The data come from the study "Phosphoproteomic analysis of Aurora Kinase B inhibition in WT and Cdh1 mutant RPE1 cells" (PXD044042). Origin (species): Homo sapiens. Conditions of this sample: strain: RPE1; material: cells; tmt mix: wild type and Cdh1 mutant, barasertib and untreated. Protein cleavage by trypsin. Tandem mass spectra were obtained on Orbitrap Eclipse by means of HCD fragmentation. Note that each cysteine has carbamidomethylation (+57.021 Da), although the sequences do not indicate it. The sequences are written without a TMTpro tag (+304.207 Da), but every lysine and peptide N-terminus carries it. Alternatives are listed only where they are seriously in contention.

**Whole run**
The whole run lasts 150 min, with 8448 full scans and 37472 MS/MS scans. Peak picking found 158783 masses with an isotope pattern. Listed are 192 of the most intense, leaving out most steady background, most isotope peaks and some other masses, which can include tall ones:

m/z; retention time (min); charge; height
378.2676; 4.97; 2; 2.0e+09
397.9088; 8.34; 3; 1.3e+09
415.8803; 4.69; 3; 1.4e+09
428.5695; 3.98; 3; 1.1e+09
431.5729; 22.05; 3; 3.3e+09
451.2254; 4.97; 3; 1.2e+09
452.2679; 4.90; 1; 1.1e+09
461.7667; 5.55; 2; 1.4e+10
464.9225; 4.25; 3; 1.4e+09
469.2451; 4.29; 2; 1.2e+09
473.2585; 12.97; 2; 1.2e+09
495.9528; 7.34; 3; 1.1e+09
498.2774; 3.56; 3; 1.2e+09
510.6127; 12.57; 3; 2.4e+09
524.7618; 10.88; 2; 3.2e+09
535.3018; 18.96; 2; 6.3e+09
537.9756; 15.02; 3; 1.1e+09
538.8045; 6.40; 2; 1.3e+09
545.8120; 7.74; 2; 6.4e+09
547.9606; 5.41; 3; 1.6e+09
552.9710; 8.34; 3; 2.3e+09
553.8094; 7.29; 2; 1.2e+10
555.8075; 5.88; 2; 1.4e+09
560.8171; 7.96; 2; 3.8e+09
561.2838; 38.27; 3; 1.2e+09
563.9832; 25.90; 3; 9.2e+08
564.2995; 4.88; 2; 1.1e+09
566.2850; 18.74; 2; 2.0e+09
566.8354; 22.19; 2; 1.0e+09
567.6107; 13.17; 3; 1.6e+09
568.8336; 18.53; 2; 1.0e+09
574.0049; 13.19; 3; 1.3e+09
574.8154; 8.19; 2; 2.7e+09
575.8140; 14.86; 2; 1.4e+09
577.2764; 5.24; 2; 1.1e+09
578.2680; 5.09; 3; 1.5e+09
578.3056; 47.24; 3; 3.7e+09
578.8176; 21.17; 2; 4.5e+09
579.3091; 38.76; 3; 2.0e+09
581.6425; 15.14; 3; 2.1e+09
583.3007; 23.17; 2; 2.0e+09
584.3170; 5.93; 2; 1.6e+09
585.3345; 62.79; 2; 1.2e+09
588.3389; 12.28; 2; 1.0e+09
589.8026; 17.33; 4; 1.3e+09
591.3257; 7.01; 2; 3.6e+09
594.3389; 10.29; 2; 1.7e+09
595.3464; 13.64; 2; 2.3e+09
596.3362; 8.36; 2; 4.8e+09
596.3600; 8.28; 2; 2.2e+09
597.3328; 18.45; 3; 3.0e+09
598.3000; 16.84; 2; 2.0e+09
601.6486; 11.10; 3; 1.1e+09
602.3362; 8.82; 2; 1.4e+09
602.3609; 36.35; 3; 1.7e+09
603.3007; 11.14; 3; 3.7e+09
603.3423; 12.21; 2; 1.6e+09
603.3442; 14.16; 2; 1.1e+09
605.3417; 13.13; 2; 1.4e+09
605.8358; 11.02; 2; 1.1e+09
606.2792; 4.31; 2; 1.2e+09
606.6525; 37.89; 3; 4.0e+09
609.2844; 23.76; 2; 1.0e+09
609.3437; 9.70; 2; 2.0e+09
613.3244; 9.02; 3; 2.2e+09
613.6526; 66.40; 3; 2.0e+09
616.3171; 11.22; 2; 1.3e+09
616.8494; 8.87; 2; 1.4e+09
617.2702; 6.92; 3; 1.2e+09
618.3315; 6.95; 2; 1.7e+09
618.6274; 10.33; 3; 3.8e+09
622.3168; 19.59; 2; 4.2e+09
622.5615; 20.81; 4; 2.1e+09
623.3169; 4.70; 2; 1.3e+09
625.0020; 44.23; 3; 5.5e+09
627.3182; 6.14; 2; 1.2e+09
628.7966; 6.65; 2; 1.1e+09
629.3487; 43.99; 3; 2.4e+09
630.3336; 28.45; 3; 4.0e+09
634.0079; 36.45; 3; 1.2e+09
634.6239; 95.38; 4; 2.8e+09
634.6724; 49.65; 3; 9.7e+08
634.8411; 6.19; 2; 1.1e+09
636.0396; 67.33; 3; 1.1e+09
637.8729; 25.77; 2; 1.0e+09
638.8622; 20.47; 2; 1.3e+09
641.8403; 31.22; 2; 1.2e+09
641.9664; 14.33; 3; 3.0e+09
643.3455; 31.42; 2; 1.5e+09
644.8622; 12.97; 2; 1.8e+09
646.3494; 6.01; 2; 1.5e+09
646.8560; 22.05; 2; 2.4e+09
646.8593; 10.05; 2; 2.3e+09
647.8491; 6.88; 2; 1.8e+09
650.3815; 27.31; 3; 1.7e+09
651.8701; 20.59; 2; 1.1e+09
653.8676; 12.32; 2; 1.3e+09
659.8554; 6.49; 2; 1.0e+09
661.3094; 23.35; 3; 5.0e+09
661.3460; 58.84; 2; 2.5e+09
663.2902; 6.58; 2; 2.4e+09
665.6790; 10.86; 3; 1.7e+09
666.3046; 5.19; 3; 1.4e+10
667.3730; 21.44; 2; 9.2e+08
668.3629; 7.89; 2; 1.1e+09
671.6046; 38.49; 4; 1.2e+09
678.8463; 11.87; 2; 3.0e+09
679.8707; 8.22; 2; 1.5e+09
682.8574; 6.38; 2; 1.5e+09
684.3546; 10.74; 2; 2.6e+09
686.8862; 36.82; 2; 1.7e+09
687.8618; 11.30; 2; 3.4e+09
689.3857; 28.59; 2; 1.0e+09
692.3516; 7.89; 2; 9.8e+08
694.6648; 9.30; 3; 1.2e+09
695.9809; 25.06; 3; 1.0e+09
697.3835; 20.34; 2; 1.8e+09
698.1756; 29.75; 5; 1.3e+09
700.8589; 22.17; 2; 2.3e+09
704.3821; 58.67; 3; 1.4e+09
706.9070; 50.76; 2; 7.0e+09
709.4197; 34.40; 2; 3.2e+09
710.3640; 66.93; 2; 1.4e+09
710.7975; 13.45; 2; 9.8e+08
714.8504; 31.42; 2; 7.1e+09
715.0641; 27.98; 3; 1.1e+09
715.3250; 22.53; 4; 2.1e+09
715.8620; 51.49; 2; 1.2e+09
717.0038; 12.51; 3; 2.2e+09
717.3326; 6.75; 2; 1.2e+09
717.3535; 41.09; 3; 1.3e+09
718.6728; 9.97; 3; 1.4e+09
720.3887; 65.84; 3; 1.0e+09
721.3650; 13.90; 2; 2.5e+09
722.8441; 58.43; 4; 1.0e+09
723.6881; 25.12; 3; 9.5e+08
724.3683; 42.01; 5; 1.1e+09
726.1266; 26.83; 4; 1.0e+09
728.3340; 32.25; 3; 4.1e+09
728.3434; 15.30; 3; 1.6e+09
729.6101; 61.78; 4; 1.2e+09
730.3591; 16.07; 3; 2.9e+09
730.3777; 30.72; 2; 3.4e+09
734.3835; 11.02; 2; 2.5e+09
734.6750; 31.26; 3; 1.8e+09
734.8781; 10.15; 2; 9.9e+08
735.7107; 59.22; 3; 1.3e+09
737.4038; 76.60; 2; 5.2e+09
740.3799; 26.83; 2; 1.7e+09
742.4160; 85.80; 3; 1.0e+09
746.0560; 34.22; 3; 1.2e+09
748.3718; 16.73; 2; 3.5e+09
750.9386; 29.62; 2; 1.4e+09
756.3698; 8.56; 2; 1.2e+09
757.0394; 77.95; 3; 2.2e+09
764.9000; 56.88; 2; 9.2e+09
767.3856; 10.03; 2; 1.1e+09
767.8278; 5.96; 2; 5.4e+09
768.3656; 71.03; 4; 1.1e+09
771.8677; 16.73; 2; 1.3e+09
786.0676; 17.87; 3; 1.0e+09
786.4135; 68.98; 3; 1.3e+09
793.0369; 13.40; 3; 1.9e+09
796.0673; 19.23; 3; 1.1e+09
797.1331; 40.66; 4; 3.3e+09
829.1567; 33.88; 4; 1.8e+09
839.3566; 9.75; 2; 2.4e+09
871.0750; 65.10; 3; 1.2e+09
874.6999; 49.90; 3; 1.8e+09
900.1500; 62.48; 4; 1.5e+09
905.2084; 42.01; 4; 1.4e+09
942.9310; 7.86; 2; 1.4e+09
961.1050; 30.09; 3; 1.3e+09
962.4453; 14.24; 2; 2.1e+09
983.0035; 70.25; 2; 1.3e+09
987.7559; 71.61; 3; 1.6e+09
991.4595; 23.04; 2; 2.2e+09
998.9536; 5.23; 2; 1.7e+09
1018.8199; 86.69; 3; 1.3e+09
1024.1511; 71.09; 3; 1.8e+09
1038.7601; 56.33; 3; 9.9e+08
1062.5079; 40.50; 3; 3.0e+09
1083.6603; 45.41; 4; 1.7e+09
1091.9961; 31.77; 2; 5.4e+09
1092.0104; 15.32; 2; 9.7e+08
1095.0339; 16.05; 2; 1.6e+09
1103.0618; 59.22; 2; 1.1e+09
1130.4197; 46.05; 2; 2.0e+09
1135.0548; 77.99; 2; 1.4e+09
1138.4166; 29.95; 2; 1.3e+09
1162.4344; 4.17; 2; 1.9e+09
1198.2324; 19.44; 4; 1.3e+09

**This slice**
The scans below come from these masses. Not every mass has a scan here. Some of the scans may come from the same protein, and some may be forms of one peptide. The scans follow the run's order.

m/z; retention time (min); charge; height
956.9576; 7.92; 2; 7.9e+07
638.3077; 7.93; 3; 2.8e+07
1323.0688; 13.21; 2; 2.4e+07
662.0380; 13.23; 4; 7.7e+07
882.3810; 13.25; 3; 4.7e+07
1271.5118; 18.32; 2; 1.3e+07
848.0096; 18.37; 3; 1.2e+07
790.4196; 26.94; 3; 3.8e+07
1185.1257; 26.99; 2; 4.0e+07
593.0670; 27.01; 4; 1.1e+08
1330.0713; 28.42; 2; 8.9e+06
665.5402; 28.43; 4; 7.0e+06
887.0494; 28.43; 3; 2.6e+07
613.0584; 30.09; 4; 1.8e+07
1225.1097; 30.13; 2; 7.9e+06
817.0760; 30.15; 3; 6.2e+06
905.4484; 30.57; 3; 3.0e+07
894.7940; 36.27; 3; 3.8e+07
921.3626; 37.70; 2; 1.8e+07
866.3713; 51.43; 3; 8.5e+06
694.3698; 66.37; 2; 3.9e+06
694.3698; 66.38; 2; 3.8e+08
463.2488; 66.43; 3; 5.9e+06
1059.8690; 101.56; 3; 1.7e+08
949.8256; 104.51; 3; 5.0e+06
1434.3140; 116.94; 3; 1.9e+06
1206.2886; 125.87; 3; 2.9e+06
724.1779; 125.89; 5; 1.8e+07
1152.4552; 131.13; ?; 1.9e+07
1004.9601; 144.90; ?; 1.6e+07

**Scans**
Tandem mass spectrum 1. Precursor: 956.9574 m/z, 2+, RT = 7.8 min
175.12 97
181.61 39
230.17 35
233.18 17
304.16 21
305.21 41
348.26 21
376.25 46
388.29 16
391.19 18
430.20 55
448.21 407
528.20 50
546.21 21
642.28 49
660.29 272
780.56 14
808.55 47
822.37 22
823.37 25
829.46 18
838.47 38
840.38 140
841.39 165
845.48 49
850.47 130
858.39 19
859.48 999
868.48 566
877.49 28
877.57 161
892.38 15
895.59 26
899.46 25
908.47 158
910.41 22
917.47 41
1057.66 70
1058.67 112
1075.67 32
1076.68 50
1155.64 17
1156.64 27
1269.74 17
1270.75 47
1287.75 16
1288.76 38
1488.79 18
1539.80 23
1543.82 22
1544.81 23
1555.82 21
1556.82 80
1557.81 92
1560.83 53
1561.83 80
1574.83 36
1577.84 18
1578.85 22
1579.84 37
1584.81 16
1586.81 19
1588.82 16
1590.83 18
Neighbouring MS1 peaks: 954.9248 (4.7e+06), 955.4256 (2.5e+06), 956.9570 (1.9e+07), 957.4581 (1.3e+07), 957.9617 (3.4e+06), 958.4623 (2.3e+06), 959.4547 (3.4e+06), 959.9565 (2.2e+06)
Leading candidate: AKS(+79.97)PT(+79.97)PDGSER, 99%
Peak annotations: y1 (175.12) | y2 (304.16) | whole tag (305.21) | a1 (348.26) | b1 (376.25) | y3 (391.19) | y4-H2O (430.20) | y4 (448.21) | y5-NH3 (546.21) | y6-H2O (642.28) | y6 (660.29) | a2 (780.56) | b2 (808.55) | y8-H3PO4 (840.38) | b3-H3PO4 (877.57) | b5-H3PO4 (1155.64)

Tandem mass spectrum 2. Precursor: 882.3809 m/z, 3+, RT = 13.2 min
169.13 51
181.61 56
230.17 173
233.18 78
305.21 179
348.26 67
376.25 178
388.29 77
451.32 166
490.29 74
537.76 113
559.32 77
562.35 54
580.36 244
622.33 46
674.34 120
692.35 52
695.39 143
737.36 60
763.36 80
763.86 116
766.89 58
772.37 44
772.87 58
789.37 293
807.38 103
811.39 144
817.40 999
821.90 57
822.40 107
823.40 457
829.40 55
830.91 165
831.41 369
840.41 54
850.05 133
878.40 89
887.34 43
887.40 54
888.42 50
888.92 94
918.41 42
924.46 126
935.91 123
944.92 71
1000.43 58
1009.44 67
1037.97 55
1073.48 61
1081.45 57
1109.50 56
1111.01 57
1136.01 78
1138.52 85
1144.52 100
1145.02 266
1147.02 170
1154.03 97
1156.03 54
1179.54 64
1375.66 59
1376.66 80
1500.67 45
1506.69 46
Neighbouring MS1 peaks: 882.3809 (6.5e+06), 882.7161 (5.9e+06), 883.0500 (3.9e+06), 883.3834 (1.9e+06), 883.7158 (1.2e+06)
Leading candidate: ANS(+79.97)DDERPVAS(+79.97)DNDDEK, 99%
Peak annotations: whole tag (305.21) | a1 (348.26) | b1 (376.25) | y1 (451.32) | b2 (490.29) | b7-H3PO4^2 (537.76) | b3-H3PO4 (559.32) | y2-H2O (562.35) | y2 (580.36) | b4-H3PO4 (674.34) | y3 (695.39) | b5-H3PO4 (789.37) | y12-H3PO4^2 (830.91) | b5 (887.34) | y13-H3PO4^2 (888.42) | y13-H3PO4^2 isotope (888.92) | b6-H3PO4 (918.41) | y5 (924.46) | y8-H3PO4 (1179.54) | y10-H3PO4 (1375.66) | y10-H3PO4 isotope (1376.66)

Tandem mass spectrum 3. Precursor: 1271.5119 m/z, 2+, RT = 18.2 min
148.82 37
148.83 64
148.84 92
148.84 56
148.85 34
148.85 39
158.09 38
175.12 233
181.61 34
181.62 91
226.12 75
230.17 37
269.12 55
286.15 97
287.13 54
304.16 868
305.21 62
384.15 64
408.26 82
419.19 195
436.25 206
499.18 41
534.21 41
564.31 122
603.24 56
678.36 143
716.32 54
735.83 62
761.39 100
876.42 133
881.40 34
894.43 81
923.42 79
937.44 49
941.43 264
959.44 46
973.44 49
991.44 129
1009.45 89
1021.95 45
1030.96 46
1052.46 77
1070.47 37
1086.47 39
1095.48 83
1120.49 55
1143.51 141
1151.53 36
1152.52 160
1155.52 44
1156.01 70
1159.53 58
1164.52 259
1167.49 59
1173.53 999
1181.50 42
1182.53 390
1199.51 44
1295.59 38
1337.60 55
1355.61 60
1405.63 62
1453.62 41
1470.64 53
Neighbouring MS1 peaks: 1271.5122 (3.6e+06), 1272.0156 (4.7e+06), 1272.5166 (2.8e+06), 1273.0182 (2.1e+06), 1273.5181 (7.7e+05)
Leading candidate: MQNT(+79.97)DDEERPQLS(+79.97)DDER, 99%
Peak annotations: y1-NH3 (158.09) | y1 (175.12) | int(PQ) (226.12) | y2-H2O (286.15) | y2-NH3 (287.13) | y2 (304.16) | whole tag (305.21) | a1 (408.26) | y3 (419.19) | b1 (436.25) | y4 (534.21) | b2 (564.31) | y5-H3PO4 (603.24) | b3 (678.36) | y6-H3PO4 (716.32) | y12-H3PO4^2 (735.83) | b4-H3PO4 (761.39) | b5-H3PO4 (876.42) | y8-H3PO4 (941.43) | b6-H3PO4 (991.44) | b7-H3PO4 (1120.49) | y11-H3PO4 (1355.61) | b9-H3PO4 (1405.63) | y12-H3PO4 (1470.64)

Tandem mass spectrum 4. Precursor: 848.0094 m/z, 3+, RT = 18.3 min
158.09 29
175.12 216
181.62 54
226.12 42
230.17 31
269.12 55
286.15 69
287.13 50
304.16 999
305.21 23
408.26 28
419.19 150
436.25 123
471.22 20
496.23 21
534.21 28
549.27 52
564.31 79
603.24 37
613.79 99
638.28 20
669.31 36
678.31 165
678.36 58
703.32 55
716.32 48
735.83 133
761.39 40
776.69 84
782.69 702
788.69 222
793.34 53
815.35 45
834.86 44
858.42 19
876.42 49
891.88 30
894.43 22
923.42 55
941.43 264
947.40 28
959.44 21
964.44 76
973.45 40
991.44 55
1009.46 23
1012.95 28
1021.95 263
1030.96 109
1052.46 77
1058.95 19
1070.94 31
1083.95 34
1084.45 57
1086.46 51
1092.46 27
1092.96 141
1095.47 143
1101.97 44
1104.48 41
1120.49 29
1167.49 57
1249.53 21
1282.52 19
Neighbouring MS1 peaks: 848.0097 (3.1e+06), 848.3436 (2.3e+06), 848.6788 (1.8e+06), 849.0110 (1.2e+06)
The same neutral mass as scan 3, in a different charge state and at about the same time. Shared peaks include scan 3's b1, b2, b3, y1, y2, y3 and y4.
Leading candidate: MQNT(+79.97)DDEERPQLS(+79.97)DDER, 99%
Peak annotations: y1-NH3 (158.09) | y1 (175.12) | int(PQ) (226.12) | y2-H2O (286.15) | y2-NH3 (287.13) | y2 (304.16) | whole tag (305.21) | a1 (408.26) | y3 (419.19) | b1 (436.25) | y8-H3PO4^2 (471.22) | y4 (534.21) | y9-H3PO4^2 (549.27) | b2 (564.31) | y5-H3PO4 (603.24) | y10-H3PO4^2 (613.79) | y11-H3PO4^2 (678.31) | b3 (678.36) | b9-H3PO4^2 (703.32) | y6-H3PO4 (716.32) | y12-H3PO4^2 (735.83) | b4-H3PO4 (761.39) | y13-H3PO4^2 (793.34) | prec-H3PO4^3 (815.35) | b5-H3PO4 (876.42) | y8-H3PO4 (941.43) | b6-H3PO4 (991.44) | b15-H3PO4^2 (1070.94) | b7-H3PO4 (1120.49) | b8-H3PO4 (1249.53)

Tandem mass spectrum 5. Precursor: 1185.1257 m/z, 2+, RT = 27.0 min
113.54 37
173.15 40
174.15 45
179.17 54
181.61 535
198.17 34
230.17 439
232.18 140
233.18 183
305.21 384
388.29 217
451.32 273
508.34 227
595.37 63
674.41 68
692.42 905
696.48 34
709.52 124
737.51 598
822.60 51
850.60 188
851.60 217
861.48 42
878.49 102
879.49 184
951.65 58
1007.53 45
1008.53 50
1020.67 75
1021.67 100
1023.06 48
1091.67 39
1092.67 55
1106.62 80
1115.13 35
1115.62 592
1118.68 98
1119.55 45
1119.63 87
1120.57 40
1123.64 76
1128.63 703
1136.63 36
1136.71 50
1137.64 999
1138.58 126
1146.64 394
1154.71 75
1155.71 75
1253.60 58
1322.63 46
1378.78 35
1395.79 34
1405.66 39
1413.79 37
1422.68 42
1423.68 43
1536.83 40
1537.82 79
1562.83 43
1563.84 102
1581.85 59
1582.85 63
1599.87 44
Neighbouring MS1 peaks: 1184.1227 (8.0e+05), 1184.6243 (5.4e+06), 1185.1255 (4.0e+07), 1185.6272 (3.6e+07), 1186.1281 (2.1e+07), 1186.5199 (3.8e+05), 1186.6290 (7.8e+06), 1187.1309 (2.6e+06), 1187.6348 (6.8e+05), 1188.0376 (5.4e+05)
Leading candidate: KLTS(+79.97)DEEGEPSGK, 98%
Peak annotations: whole tag (305.21) | y1 (451.32) | y2 (508.34) | y3 (595.37) | y4-H2O (674.41) | y4 (692.42) | a1 (709.52) | b1 (737.51) | a2 (822.60) | b2 (850.60) | y6 (878.49) | b3 (951.65) | y7 (1007.53) | y7 isotope (1008.53) | b4-H3PO4 (1020.67) | y8-NH3 (1119.55)

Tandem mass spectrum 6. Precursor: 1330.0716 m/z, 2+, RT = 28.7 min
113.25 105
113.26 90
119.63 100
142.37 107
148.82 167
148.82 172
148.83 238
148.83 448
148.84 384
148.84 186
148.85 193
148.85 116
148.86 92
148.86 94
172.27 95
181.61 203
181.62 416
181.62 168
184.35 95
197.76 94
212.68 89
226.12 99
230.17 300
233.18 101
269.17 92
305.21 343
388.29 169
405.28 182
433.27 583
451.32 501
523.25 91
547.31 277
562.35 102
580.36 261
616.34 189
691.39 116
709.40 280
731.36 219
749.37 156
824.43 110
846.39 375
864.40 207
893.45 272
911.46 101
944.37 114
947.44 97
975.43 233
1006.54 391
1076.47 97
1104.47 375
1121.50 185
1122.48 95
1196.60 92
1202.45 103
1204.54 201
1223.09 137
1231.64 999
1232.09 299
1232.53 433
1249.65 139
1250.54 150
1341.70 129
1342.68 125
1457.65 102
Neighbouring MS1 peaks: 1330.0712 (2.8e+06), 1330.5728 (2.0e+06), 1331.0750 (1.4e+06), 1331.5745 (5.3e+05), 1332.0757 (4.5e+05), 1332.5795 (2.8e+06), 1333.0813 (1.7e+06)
Leading candidate: QNS(+79.97)DDEEQPQLS(+79.97)DEEK, 99%
Peak annotations: int(QP) (226.12) | whole tag (305.21) | a1 (405.28) | b1 (433.27) | y1 (451.32) | b2 (547.31) | y2-H2O (562.35) | y2 (580.36) | b3-H3PO4 (616.34) | y3-H2O (691.39) | y3 (709.40) | b4-H3PO4 (731.36) | y4 (824.43) | b5-H3PO4 (846.39) | y5-H3PO4 (893.45) | b5 (944.37) | b6-H3PO4 (975.43) | y6-H3PO4 (1006.54) | b7-H3PO4 (1104.47) | b7 (1202.45) | y8-H3PO4 (1231.64) | b8-H3PO4 (1232.53) | b10-H3PO4 (1457.65)

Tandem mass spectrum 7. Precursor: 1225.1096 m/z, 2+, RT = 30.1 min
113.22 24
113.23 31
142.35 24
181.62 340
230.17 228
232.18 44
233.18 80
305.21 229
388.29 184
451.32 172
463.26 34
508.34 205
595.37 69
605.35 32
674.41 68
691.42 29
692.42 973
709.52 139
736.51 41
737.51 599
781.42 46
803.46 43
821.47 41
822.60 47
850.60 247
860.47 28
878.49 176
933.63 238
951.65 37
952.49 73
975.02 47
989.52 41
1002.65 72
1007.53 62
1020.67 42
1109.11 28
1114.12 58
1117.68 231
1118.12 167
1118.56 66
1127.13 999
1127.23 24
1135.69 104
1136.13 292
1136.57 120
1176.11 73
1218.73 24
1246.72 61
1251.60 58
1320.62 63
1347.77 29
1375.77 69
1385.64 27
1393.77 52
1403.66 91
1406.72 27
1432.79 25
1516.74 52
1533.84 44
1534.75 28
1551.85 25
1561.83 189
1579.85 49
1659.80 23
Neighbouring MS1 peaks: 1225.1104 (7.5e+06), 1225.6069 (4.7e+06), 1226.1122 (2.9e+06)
Relative to scan 5, the neutral mass is about 79.97 Da heavier. Recurring here: scan 5's b1, b2, y1, y2, y3, y4, y6 and y7.
Leading candidate: KLT(+79.97)S(+79.97)DEEGEPSGK, 99%
Peak annotations: whole tag (305.21) | y1 (451.32) | y2 (508.34) | y3 (595.37) | y4-H2O (674.41) | y4 (692.42) | a1 (709.52) | b1 (737.51) | y5-H2O (803.46) | y5 (821.47) | a2 (822.60) | b2 (850.60) | y6-H2O (860.47) | y6 (878.49) | b3-H3PO4 (933.63) | y7-H2O (989.52) | y7 (1007.53) | y8-H2O (1118.56) | y8 (1136.57) | prec-H3PO4^2 (1176.11) | y9 (1251.60) | y10-H3PO4 (1320.62) | b9-H3PO4 (1659.80)

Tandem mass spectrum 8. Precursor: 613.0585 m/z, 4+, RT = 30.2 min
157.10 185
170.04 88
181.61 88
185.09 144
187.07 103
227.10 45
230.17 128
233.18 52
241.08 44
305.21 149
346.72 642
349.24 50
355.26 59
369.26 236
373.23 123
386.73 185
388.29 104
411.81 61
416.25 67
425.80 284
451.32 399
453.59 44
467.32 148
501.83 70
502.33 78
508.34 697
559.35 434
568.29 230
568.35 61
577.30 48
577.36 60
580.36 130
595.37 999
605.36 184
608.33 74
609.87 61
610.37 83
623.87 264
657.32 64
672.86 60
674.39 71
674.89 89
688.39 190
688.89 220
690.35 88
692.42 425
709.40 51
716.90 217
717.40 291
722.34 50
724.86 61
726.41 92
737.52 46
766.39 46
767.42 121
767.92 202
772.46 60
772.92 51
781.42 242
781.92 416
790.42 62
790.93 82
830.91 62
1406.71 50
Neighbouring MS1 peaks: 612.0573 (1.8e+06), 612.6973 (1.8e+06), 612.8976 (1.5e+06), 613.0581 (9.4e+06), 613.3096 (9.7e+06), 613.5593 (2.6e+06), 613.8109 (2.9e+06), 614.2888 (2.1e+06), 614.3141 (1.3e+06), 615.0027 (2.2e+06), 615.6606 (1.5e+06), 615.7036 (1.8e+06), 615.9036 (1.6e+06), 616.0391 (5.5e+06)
The same neutral mass as scan 7, in a different charge state and at about the same time. The peaks in common include that scan's b1, y1, y2, y3 and y4.
Leading candidate: KLT(+79.97)S(+79.97)DEEGEPSGK, 99%
Peak annotations: int(PS-CO) (157.10) | int(PS) (185.09) | int(EG) (187.07) | int(EP) (227.10) | whole tag (305.21) | y4^2 (346.72) | b1^2 (369.26) | b2^2 (425.80) | y1 (451.32) | b3-H3PO4^2 (467.32) | y2 (508.34) | y3-H2O (577.36) | y3 (595.37) | b5-H3PO4^2 (608.33) | b5^2 (657.32) | b6-H3PO4^2 (672.86) | y4 (692.42) | b1 (737.52)

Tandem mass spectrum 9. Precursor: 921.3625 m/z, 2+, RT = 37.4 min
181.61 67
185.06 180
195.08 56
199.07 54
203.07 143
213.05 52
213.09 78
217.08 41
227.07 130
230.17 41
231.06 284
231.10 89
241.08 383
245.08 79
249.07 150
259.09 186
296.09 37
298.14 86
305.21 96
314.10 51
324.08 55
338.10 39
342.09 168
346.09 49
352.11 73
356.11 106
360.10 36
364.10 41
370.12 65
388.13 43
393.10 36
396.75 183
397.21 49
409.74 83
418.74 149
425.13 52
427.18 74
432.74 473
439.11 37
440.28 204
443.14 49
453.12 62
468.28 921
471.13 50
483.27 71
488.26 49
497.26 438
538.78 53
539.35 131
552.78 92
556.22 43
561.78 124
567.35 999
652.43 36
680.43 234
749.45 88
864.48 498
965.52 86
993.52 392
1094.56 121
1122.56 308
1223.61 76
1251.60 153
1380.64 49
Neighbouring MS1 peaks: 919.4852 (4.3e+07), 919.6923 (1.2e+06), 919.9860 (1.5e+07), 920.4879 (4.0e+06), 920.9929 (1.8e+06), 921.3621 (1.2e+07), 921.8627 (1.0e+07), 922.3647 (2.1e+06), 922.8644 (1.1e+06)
Leading candidate: YVIS(+79.97)DEEEEDDD, 99%
Peak annotations: int(DE-CO) (217.08) | int(DE-H2O) (227.07) | y2-H2O (231.06) | int(EE-CO) (231.10) | int(EE-H2O) (241.08) | int(DE) (245.08) | y2 (249.07) | int(EE) (259.09) | whole tag (305.21) | int(EDD-H2O) (342.09) | y3-H2O (346.09) | int(EDD) (360.10) | y3 (364.10) | int(EEE-H2O) (370.12) | int(EEE) (388.13) | a1 (440.28) | b1 (468.28) | a2 (539.35) | b2 (567.35) | a3 (652.43) | b3 (680.43) | b4-H3PO4 (749.45) | b5-H3PO4 (864.48) | b6-H3PO4 (993.52) | b7-H3PO4 (1122.56) | b8-H3PO4 (1251.60) | b9-H3PO4 (1380.64)

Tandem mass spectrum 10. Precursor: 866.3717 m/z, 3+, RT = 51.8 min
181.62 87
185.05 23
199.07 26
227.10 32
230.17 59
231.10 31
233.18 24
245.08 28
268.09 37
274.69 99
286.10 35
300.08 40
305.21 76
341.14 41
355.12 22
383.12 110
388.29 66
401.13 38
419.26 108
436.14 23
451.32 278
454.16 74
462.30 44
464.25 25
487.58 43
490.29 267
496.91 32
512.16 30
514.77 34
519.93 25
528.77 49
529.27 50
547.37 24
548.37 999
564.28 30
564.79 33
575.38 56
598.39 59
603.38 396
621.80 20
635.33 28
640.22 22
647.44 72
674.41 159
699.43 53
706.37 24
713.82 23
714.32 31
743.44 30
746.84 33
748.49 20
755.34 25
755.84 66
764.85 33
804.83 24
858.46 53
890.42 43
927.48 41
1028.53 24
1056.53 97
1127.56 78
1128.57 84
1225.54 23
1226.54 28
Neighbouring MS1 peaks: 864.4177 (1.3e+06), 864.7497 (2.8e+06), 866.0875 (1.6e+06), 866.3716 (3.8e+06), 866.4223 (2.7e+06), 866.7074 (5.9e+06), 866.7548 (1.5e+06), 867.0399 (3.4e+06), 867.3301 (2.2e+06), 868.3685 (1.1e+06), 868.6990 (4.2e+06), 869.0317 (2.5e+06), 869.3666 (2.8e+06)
Leading candidate: NAIAS(+79.97)DS(+79.97)EADS(+79.97)DTEVPK, 55%; NAIAS(+79.97)DS(+79.97)EADSDT(+79.97)EVPK, 30%; NAIAS(+79.97)DSEADS(+79.97)DT(+79.97)EVPK, 10%
The peaks do not settle the modification site.
Peak annotations (top candidate): int(TE) (231.10) | y2^2 (274.69) | whole tag (305.21) | b1 (419.26) | y1 (451.32) | a2 (462.30) | b2 (490.29) | y2 (548.37) | a3 (575.38) | b3 (603.38) | y3 (647.44) | b4 (674.41) | b5-H3PO4 (743.44) | b6-H3PO4 (858.46) | b9-H3PO4 (1225.54) | b9-H3PO4 isotope (1226.54)

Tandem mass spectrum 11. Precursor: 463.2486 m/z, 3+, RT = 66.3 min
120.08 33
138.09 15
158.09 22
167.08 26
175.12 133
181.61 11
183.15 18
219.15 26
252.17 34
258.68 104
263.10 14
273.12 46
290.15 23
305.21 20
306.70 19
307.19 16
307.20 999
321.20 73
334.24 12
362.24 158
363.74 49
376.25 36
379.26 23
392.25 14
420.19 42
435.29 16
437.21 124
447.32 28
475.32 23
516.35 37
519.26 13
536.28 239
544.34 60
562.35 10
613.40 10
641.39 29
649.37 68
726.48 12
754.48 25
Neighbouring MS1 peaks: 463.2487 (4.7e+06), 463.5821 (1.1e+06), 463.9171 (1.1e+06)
Leading candidate: GIS(+79.97)PIVFDR, 99%
Peak annotations: Imm-F (120.08) | y1-NH3 (158.09) | y1 (175.12) | int(FD) (263.10) | y2-NH3 (273.12) | y2 (290.15) | whole tag (305.21) | a1 (334.24) | b1 (362.24) | y3-NH3 (420.19) | y3 (437.21) | a2 (447.32) | b2 (475.32) | y4-NH3 (519.26) | y4 (536.28) | b3-H3PO4 (544.34) | b4-H3PO4 (641.39) | y5 (649.37) | b5-H3PO4 (754.48)

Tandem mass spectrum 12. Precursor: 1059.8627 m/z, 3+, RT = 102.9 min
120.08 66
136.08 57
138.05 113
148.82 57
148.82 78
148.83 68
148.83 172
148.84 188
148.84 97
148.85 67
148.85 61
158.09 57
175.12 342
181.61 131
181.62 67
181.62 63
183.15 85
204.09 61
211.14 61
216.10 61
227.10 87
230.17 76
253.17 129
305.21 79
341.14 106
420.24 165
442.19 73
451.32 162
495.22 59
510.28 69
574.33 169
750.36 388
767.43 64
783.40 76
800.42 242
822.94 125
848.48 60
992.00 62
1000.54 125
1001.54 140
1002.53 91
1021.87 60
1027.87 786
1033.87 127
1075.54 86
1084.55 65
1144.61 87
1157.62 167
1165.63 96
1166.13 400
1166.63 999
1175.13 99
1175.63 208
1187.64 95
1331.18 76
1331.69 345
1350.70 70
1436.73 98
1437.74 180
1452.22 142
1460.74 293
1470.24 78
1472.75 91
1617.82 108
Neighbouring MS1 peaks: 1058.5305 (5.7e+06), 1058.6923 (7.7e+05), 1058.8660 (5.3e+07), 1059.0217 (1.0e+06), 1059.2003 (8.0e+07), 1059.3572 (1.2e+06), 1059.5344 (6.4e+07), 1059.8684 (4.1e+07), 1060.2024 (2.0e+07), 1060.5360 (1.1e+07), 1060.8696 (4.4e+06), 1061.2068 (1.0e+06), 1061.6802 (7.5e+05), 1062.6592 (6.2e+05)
Leading candidate: DTNDLRPLFS(+79.97)PTSYSVSLPENTAIR, 70%; DTNDLRPLFSPT(+79.97)SYSVSLPENTAIR, 10%; DTNDLRPLFSPTSYS(+79.97)VSLPENTAIR, 10%
The peaks do not settle the modification site.
Peak annotations (top candidate): Imm-F (120.08) | Imm-Y (136.08) | y1-NH3 (158.09) | y1 (175.12) | whole tag (305.21) | int(PEN) (341.14) | b1 (420.24) | int(PENT) (442.19) | b6^2 (510.28) | y5 (574.33) | b4 (750.36) | y7-NH3 (783.40) | y7 (800.42) | y9 (1000.54) | y9 isotope (1001.54) | y21-H3PO4^2 (1165.63) | y12-H2O (1331.69) | y13 (1436.73)

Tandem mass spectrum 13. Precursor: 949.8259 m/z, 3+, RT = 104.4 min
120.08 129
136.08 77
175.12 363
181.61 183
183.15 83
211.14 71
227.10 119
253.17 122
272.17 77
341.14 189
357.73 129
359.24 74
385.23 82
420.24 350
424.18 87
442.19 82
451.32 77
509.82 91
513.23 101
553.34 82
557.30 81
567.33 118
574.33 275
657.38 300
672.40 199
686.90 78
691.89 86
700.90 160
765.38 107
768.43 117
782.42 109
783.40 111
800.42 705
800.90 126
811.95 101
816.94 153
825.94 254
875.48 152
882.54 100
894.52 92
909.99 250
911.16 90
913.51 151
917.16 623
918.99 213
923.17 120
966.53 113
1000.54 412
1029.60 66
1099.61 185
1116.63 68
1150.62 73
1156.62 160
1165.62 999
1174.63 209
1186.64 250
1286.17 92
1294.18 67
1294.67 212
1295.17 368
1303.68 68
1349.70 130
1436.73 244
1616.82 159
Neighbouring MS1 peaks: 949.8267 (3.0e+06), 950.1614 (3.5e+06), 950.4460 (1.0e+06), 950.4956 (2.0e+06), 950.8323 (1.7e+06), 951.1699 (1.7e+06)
Leading candidate: DLRPLFSPT(+79.97)SYSVSLPENTAIR, 90%; DLRPLFS(+79.97)PTSYSVSLPENTAIR, 5%
The peaks do not settle the modification site.
Peak annotations (top candidate): Imm-F (120.08) | Imm-Y (136.08) | y1 (175.12) | int(PL-CO) (183.15) | int(PL) (211.14) | int(PE) (227.10) | int(PEN) (341.14) | y3 (359.24) | b4-NH3^2 (385.23) | b1 (420.24) | int(PENT) (442.19) | int(PENTA) (513.23) | y5-NH3 (557.30) | b7^2 (567.33) | y5 (574.33) | b9-H3PO4^2 (657.38) | b3-NH3 (672.40) | b10-H3PO4^2 (700.90) | y7-NH3 (783.40) | y7 (800.42) | b12-H3PO4^2 (825.94) | b13-H3PO4^2 (875.48) | b5-NH3 (882.54) | y8 (913.51) | prec-H3PO4^3 (917.16) | b14-H3PO4^2 (918.99) | y9 (1000.54) | b6-NH3 (1029.60) | y10 (1099.61) | b7-NH3 (1116.63) | y21-H3PO4^2 (1165.62) | y11 (1186.64) | y12 (1349.70) | y13 (1436.73) | y15-H3PO4 (1616.82)

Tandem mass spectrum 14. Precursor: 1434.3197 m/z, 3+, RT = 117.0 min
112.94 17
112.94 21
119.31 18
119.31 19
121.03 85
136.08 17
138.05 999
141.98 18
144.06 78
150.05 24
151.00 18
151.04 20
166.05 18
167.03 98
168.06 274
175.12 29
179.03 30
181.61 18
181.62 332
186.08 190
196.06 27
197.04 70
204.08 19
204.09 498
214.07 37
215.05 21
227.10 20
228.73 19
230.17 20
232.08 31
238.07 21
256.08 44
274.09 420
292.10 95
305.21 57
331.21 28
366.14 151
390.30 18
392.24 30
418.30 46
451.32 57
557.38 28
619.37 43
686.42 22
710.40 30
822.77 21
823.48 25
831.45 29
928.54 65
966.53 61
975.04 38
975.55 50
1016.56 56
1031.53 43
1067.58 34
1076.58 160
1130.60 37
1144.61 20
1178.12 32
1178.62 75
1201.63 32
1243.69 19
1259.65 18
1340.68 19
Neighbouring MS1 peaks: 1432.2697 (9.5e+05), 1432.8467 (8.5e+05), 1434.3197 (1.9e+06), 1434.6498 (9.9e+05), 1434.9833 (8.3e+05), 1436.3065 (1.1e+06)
Leading candidate: INSSVTDIEEIIGVR, glycosylated (about 2352 Da of glycan, composition uncertain), 90%
Peak annotations: HexNAc fragment oxonium (138.05) | HexNAc fragment oxonium (144.06) | HexNAc-2H2O oxonium (168.06) | y1 (175.12) | HexNAc-H2O oxonium (186.08) | HexNAc oxonium (204.09) | NeuAc-H2O oxonium (274.09) | NeuAc oxonium (292.10) | whole tag (305.21) | y3 (331.21) | HexHexNAc oxonium (366.14) | a1 (390.30) | b1 (418.30) | y5 (557.38) | b3 (619.37) | y6 (686.42) | y8 (928.54) | Y0^2 (975.04) | Y0^2 isotope (975.55) | Y1^2 (1076.58) | y10 (1144.61) | Y2^2 (1178.12) | Y2^2 isotope (1178.62) | y11 (1243.69)

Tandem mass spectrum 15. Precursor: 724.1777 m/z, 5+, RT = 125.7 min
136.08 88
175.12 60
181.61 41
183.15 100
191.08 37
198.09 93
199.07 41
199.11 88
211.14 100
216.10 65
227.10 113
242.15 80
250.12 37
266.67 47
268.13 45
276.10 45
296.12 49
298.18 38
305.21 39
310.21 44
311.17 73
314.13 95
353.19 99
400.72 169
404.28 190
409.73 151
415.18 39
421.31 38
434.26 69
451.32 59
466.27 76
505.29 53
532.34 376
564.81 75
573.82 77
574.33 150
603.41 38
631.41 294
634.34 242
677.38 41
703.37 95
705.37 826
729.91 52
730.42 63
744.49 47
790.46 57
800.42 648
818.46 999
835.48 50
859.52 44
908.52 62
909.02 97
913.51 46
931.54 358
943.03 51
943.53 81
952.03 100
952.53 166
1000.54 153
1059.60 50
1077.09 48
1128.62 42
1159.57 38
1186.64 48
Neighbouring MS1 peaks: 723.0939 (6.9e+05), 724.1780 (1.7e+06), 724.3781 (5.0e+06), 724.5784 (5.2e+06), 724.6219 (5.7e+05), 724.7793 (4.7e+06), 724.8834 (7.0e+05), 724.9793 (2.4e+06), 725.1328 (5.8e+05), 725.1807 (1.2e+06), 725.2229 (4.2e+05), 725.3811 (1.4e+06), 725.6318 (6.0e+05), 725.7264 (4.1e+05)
Leading candidate: VQVLDTNDLRPLFSPTSY(+79.97)SVSLPENTAIR, 40%; VQVLDTNDLRPLFS(+79.97)PTSYSVSLPENTAIR, 35%; VQVLDTNDLRPLFSPTS(+79.97)YSVSLPENTAIR, 15%; VQVLDTNDLRPLFSPT(+79.97)SYSVSLPENTAIR, 5%
The peaks do not settle the modification site.
Peak annotations (top candidate): Imm-Y (136.08) | y1 (175.12) | int(SLP) (298.18) | whole tag (305.21) | y7^2 (400.72) | b1 (404.28) | b2 (532.34) | y5 (574.33) | a3 (603.41) | b3 (631.41) | y6 (703.37) | b10^2 (729.91) | b10^2 isotope (730.42) | b4 (744.49) | y7 (800.42) | b5 (859.52) | b13^2 (908.52) | b13^2 isotope (909.02) | y8 (913.51) | b14-H2O^2 (943.03) | b14-H2O^2 isotope (943.53) | b14^2 (952.03) | b14^2 isotope (952.53) | y9 (1000.54) | y11 (1186.64)

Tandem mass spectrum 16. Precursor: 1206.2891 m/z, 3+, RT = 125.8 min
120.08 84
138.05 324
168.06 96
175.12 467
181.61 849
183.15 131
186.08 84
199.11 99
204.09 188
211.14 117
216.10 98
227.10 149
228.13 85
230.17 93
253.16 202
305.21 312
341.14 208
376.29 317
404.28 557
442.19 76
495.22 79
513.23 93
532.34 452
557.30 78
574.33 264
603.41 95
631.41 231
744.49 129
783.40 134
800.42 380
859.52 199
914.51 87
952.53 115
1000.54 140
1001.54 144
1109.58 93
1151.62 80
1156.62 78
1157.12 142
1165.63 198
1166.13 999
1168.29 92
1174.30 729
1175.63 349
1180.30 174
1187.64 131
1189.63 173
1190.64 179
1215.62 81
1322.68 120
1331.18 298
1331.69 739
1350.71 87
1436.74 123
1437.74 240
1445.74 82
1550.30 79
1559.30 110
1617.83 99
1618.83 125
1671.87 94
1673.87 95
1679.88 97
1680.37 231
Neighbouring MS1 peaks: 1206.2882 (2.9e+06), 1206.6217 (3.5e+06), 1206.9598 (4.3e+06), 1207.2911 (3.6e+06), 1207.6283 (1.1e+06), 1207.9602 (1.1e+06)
Compared with scan 13, the neutral mass is about 769.39 Da heavier. Shared peaks include scan 13's y1, y5, y7, y9 and y13. Shifted by that mass: that scan's b1 to 1189.63 (b8 here).
Leading candidate: VQVLDTNDLRPLFS(+79.97)PTSYSVSLPENTAIR, 70%; VQVLDTNDLRPLFSPT(+79.97)SYSVSLPENTAIR, 15%; VQVLDTNDLRPLFSPTSYS(+79.97)VSLPENTAIR, 5%
The peaks do not settle the modification site.
Peak annotations (top candidate): Imm-F (120.08) | y1 (175.12) | whole tag (305.21) | int(PEN) (341.14) | a1 (376.29) | b1 (404.28) | int(PENT) (442.19) | int(PENTA) (513.23) | b2 (532.34) | y5-NH3 (557.30) | y5 (574.33) | a3 (603.41) | b3 (631.41) | b4 (744.49) | y7-NH3 (783.40) | y7 (800.42) | b5 (859.52) | y9 (1000.54) | y9 isotope (1001.54) | y21-H3PO4^2 (1165.63) | b8 (1189.63) | b8 isotope (1190.64) | y12-H2O (1331.69) | y13 (1436.74)

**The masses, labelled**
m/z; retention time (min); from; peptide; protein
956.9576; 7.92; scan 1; AKS(+79.97)PT(+79.97)PDGSER; YTHDC1
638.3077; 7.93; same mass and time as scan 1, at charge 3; AKS(+79.97)PT(+79.97)PDGSER; YTHDC1
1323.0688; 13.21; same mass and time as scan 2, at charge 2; ANS(+79.97)DDERPVAS(+79.97)DNDDEK; LEO1
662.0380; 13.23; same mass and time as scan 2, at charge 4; ANS(+79.97)DDERPVAS(+79.97)DNDDEK; LEO1
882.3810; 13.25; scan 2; ANS(+79.97)DDERPVAS(+79.97)DNDDEK; LEO1
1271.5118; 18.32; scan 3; MQNT(+79.97)DDEERPQLS(+79.97)DDER; LEO1
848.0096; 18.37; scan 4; MQNT(+79.97)DDEERPQLS(+79.97)DDER; LEO1
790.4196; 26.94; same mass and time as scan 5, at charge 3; KLTS(+79.97)DEEGEPSGK; LEO1
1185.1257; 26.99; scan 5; KLTS(+79.97)DEEGEPSGK; LEO1
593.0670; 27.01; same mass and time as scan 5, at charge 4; KLTS(+79.97)DEEGEPSGK; LEO1
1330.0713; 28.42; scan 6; QNS(+79.97)DDEEQPQLS(+79.97)DEEK; LEO1
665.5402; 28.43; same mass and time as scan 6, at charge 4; QNS(+79.97)DDEEQPQLS(+79.97)DEEK; LEO1
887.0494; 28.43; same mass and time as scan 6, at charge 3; QNS(+79.97)DDEEQPQLS(+79.97)DEEK; LEO1
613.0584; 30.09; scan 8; KLT(+79.97)S(+79.97)DEEGEPSGK; LEO1
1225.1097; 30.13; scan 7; KLT(+79.97)S(+79.97)DEEGEPSGK; LEO1
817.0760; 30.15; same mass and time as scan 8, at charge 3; KLT(+79.97)S(+79.97)DEEGEPSGK; LEO1
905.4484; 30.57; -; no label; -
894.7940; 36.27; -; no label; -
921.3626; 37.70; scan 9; YVIS(+79.97)DEEEEDDD; LEO1
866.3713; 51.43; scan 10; NAIAS(+79.97)DS(+79.97)EADS(+79.97)DTEVPK (site uncertain); LEO1
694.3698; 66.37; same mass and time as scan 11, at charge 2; GIS(+79.97)PIVFDR; YTHDC1
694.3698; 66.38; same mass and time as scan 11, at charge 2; GIS(+79.97)PIVFDR; YTHDC1
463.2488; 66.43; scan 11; GIS(+79.97)PIVFDR; YTHDC1
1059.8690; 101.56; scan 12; DTNDLRPLFS(+79.97)PTSYSVSLPENTAIR (site uncertain); FAT1
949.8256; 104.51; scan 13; DLRPLFSPT(+79.97)SYSVSLPENTAIR (site uncertain); FAT1
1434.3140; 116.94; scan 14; INSSVTDIEEIIGVR, glycosylated (about 2352 Da of glycan, composition uncertain); FAT1
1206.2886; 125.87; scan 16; VQVLDTNDLRPLFS(+79.97)PTSYSVSLPENTAIR (site uncertain); FAT1
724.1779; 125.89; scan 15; VQVLDTNDLRPLFSPTSY(+79.97)SVSLPENTAIR (site uncertain); FAT1
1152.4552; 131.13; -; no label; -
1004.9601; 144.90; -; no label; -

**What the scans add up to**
- Scans 1 and 11: 2 peptides of YTH domain-containing protein 1 (YTHDC1, Q96MU7). These scans cover residues 144-154 and 306-314 of its 727 residues.
- Scans 2, 3, 4, 5, 6, 7, 8, 9 and 10: 6 peptides of RNA polymerase-associated protein LEO1 (LEO1, Q8WVC0). These scans cover residues 185-201, 210-242, 290-306, 627-639 and 655-666 of its 666 residues.
- Scans 12, 13, 14, 15 and 16: 4 peptides of Protocadherin Fat 1 (FAT1, Q14517). These scans cover residues 137-165 and 3715-3729 of its 4588 residues.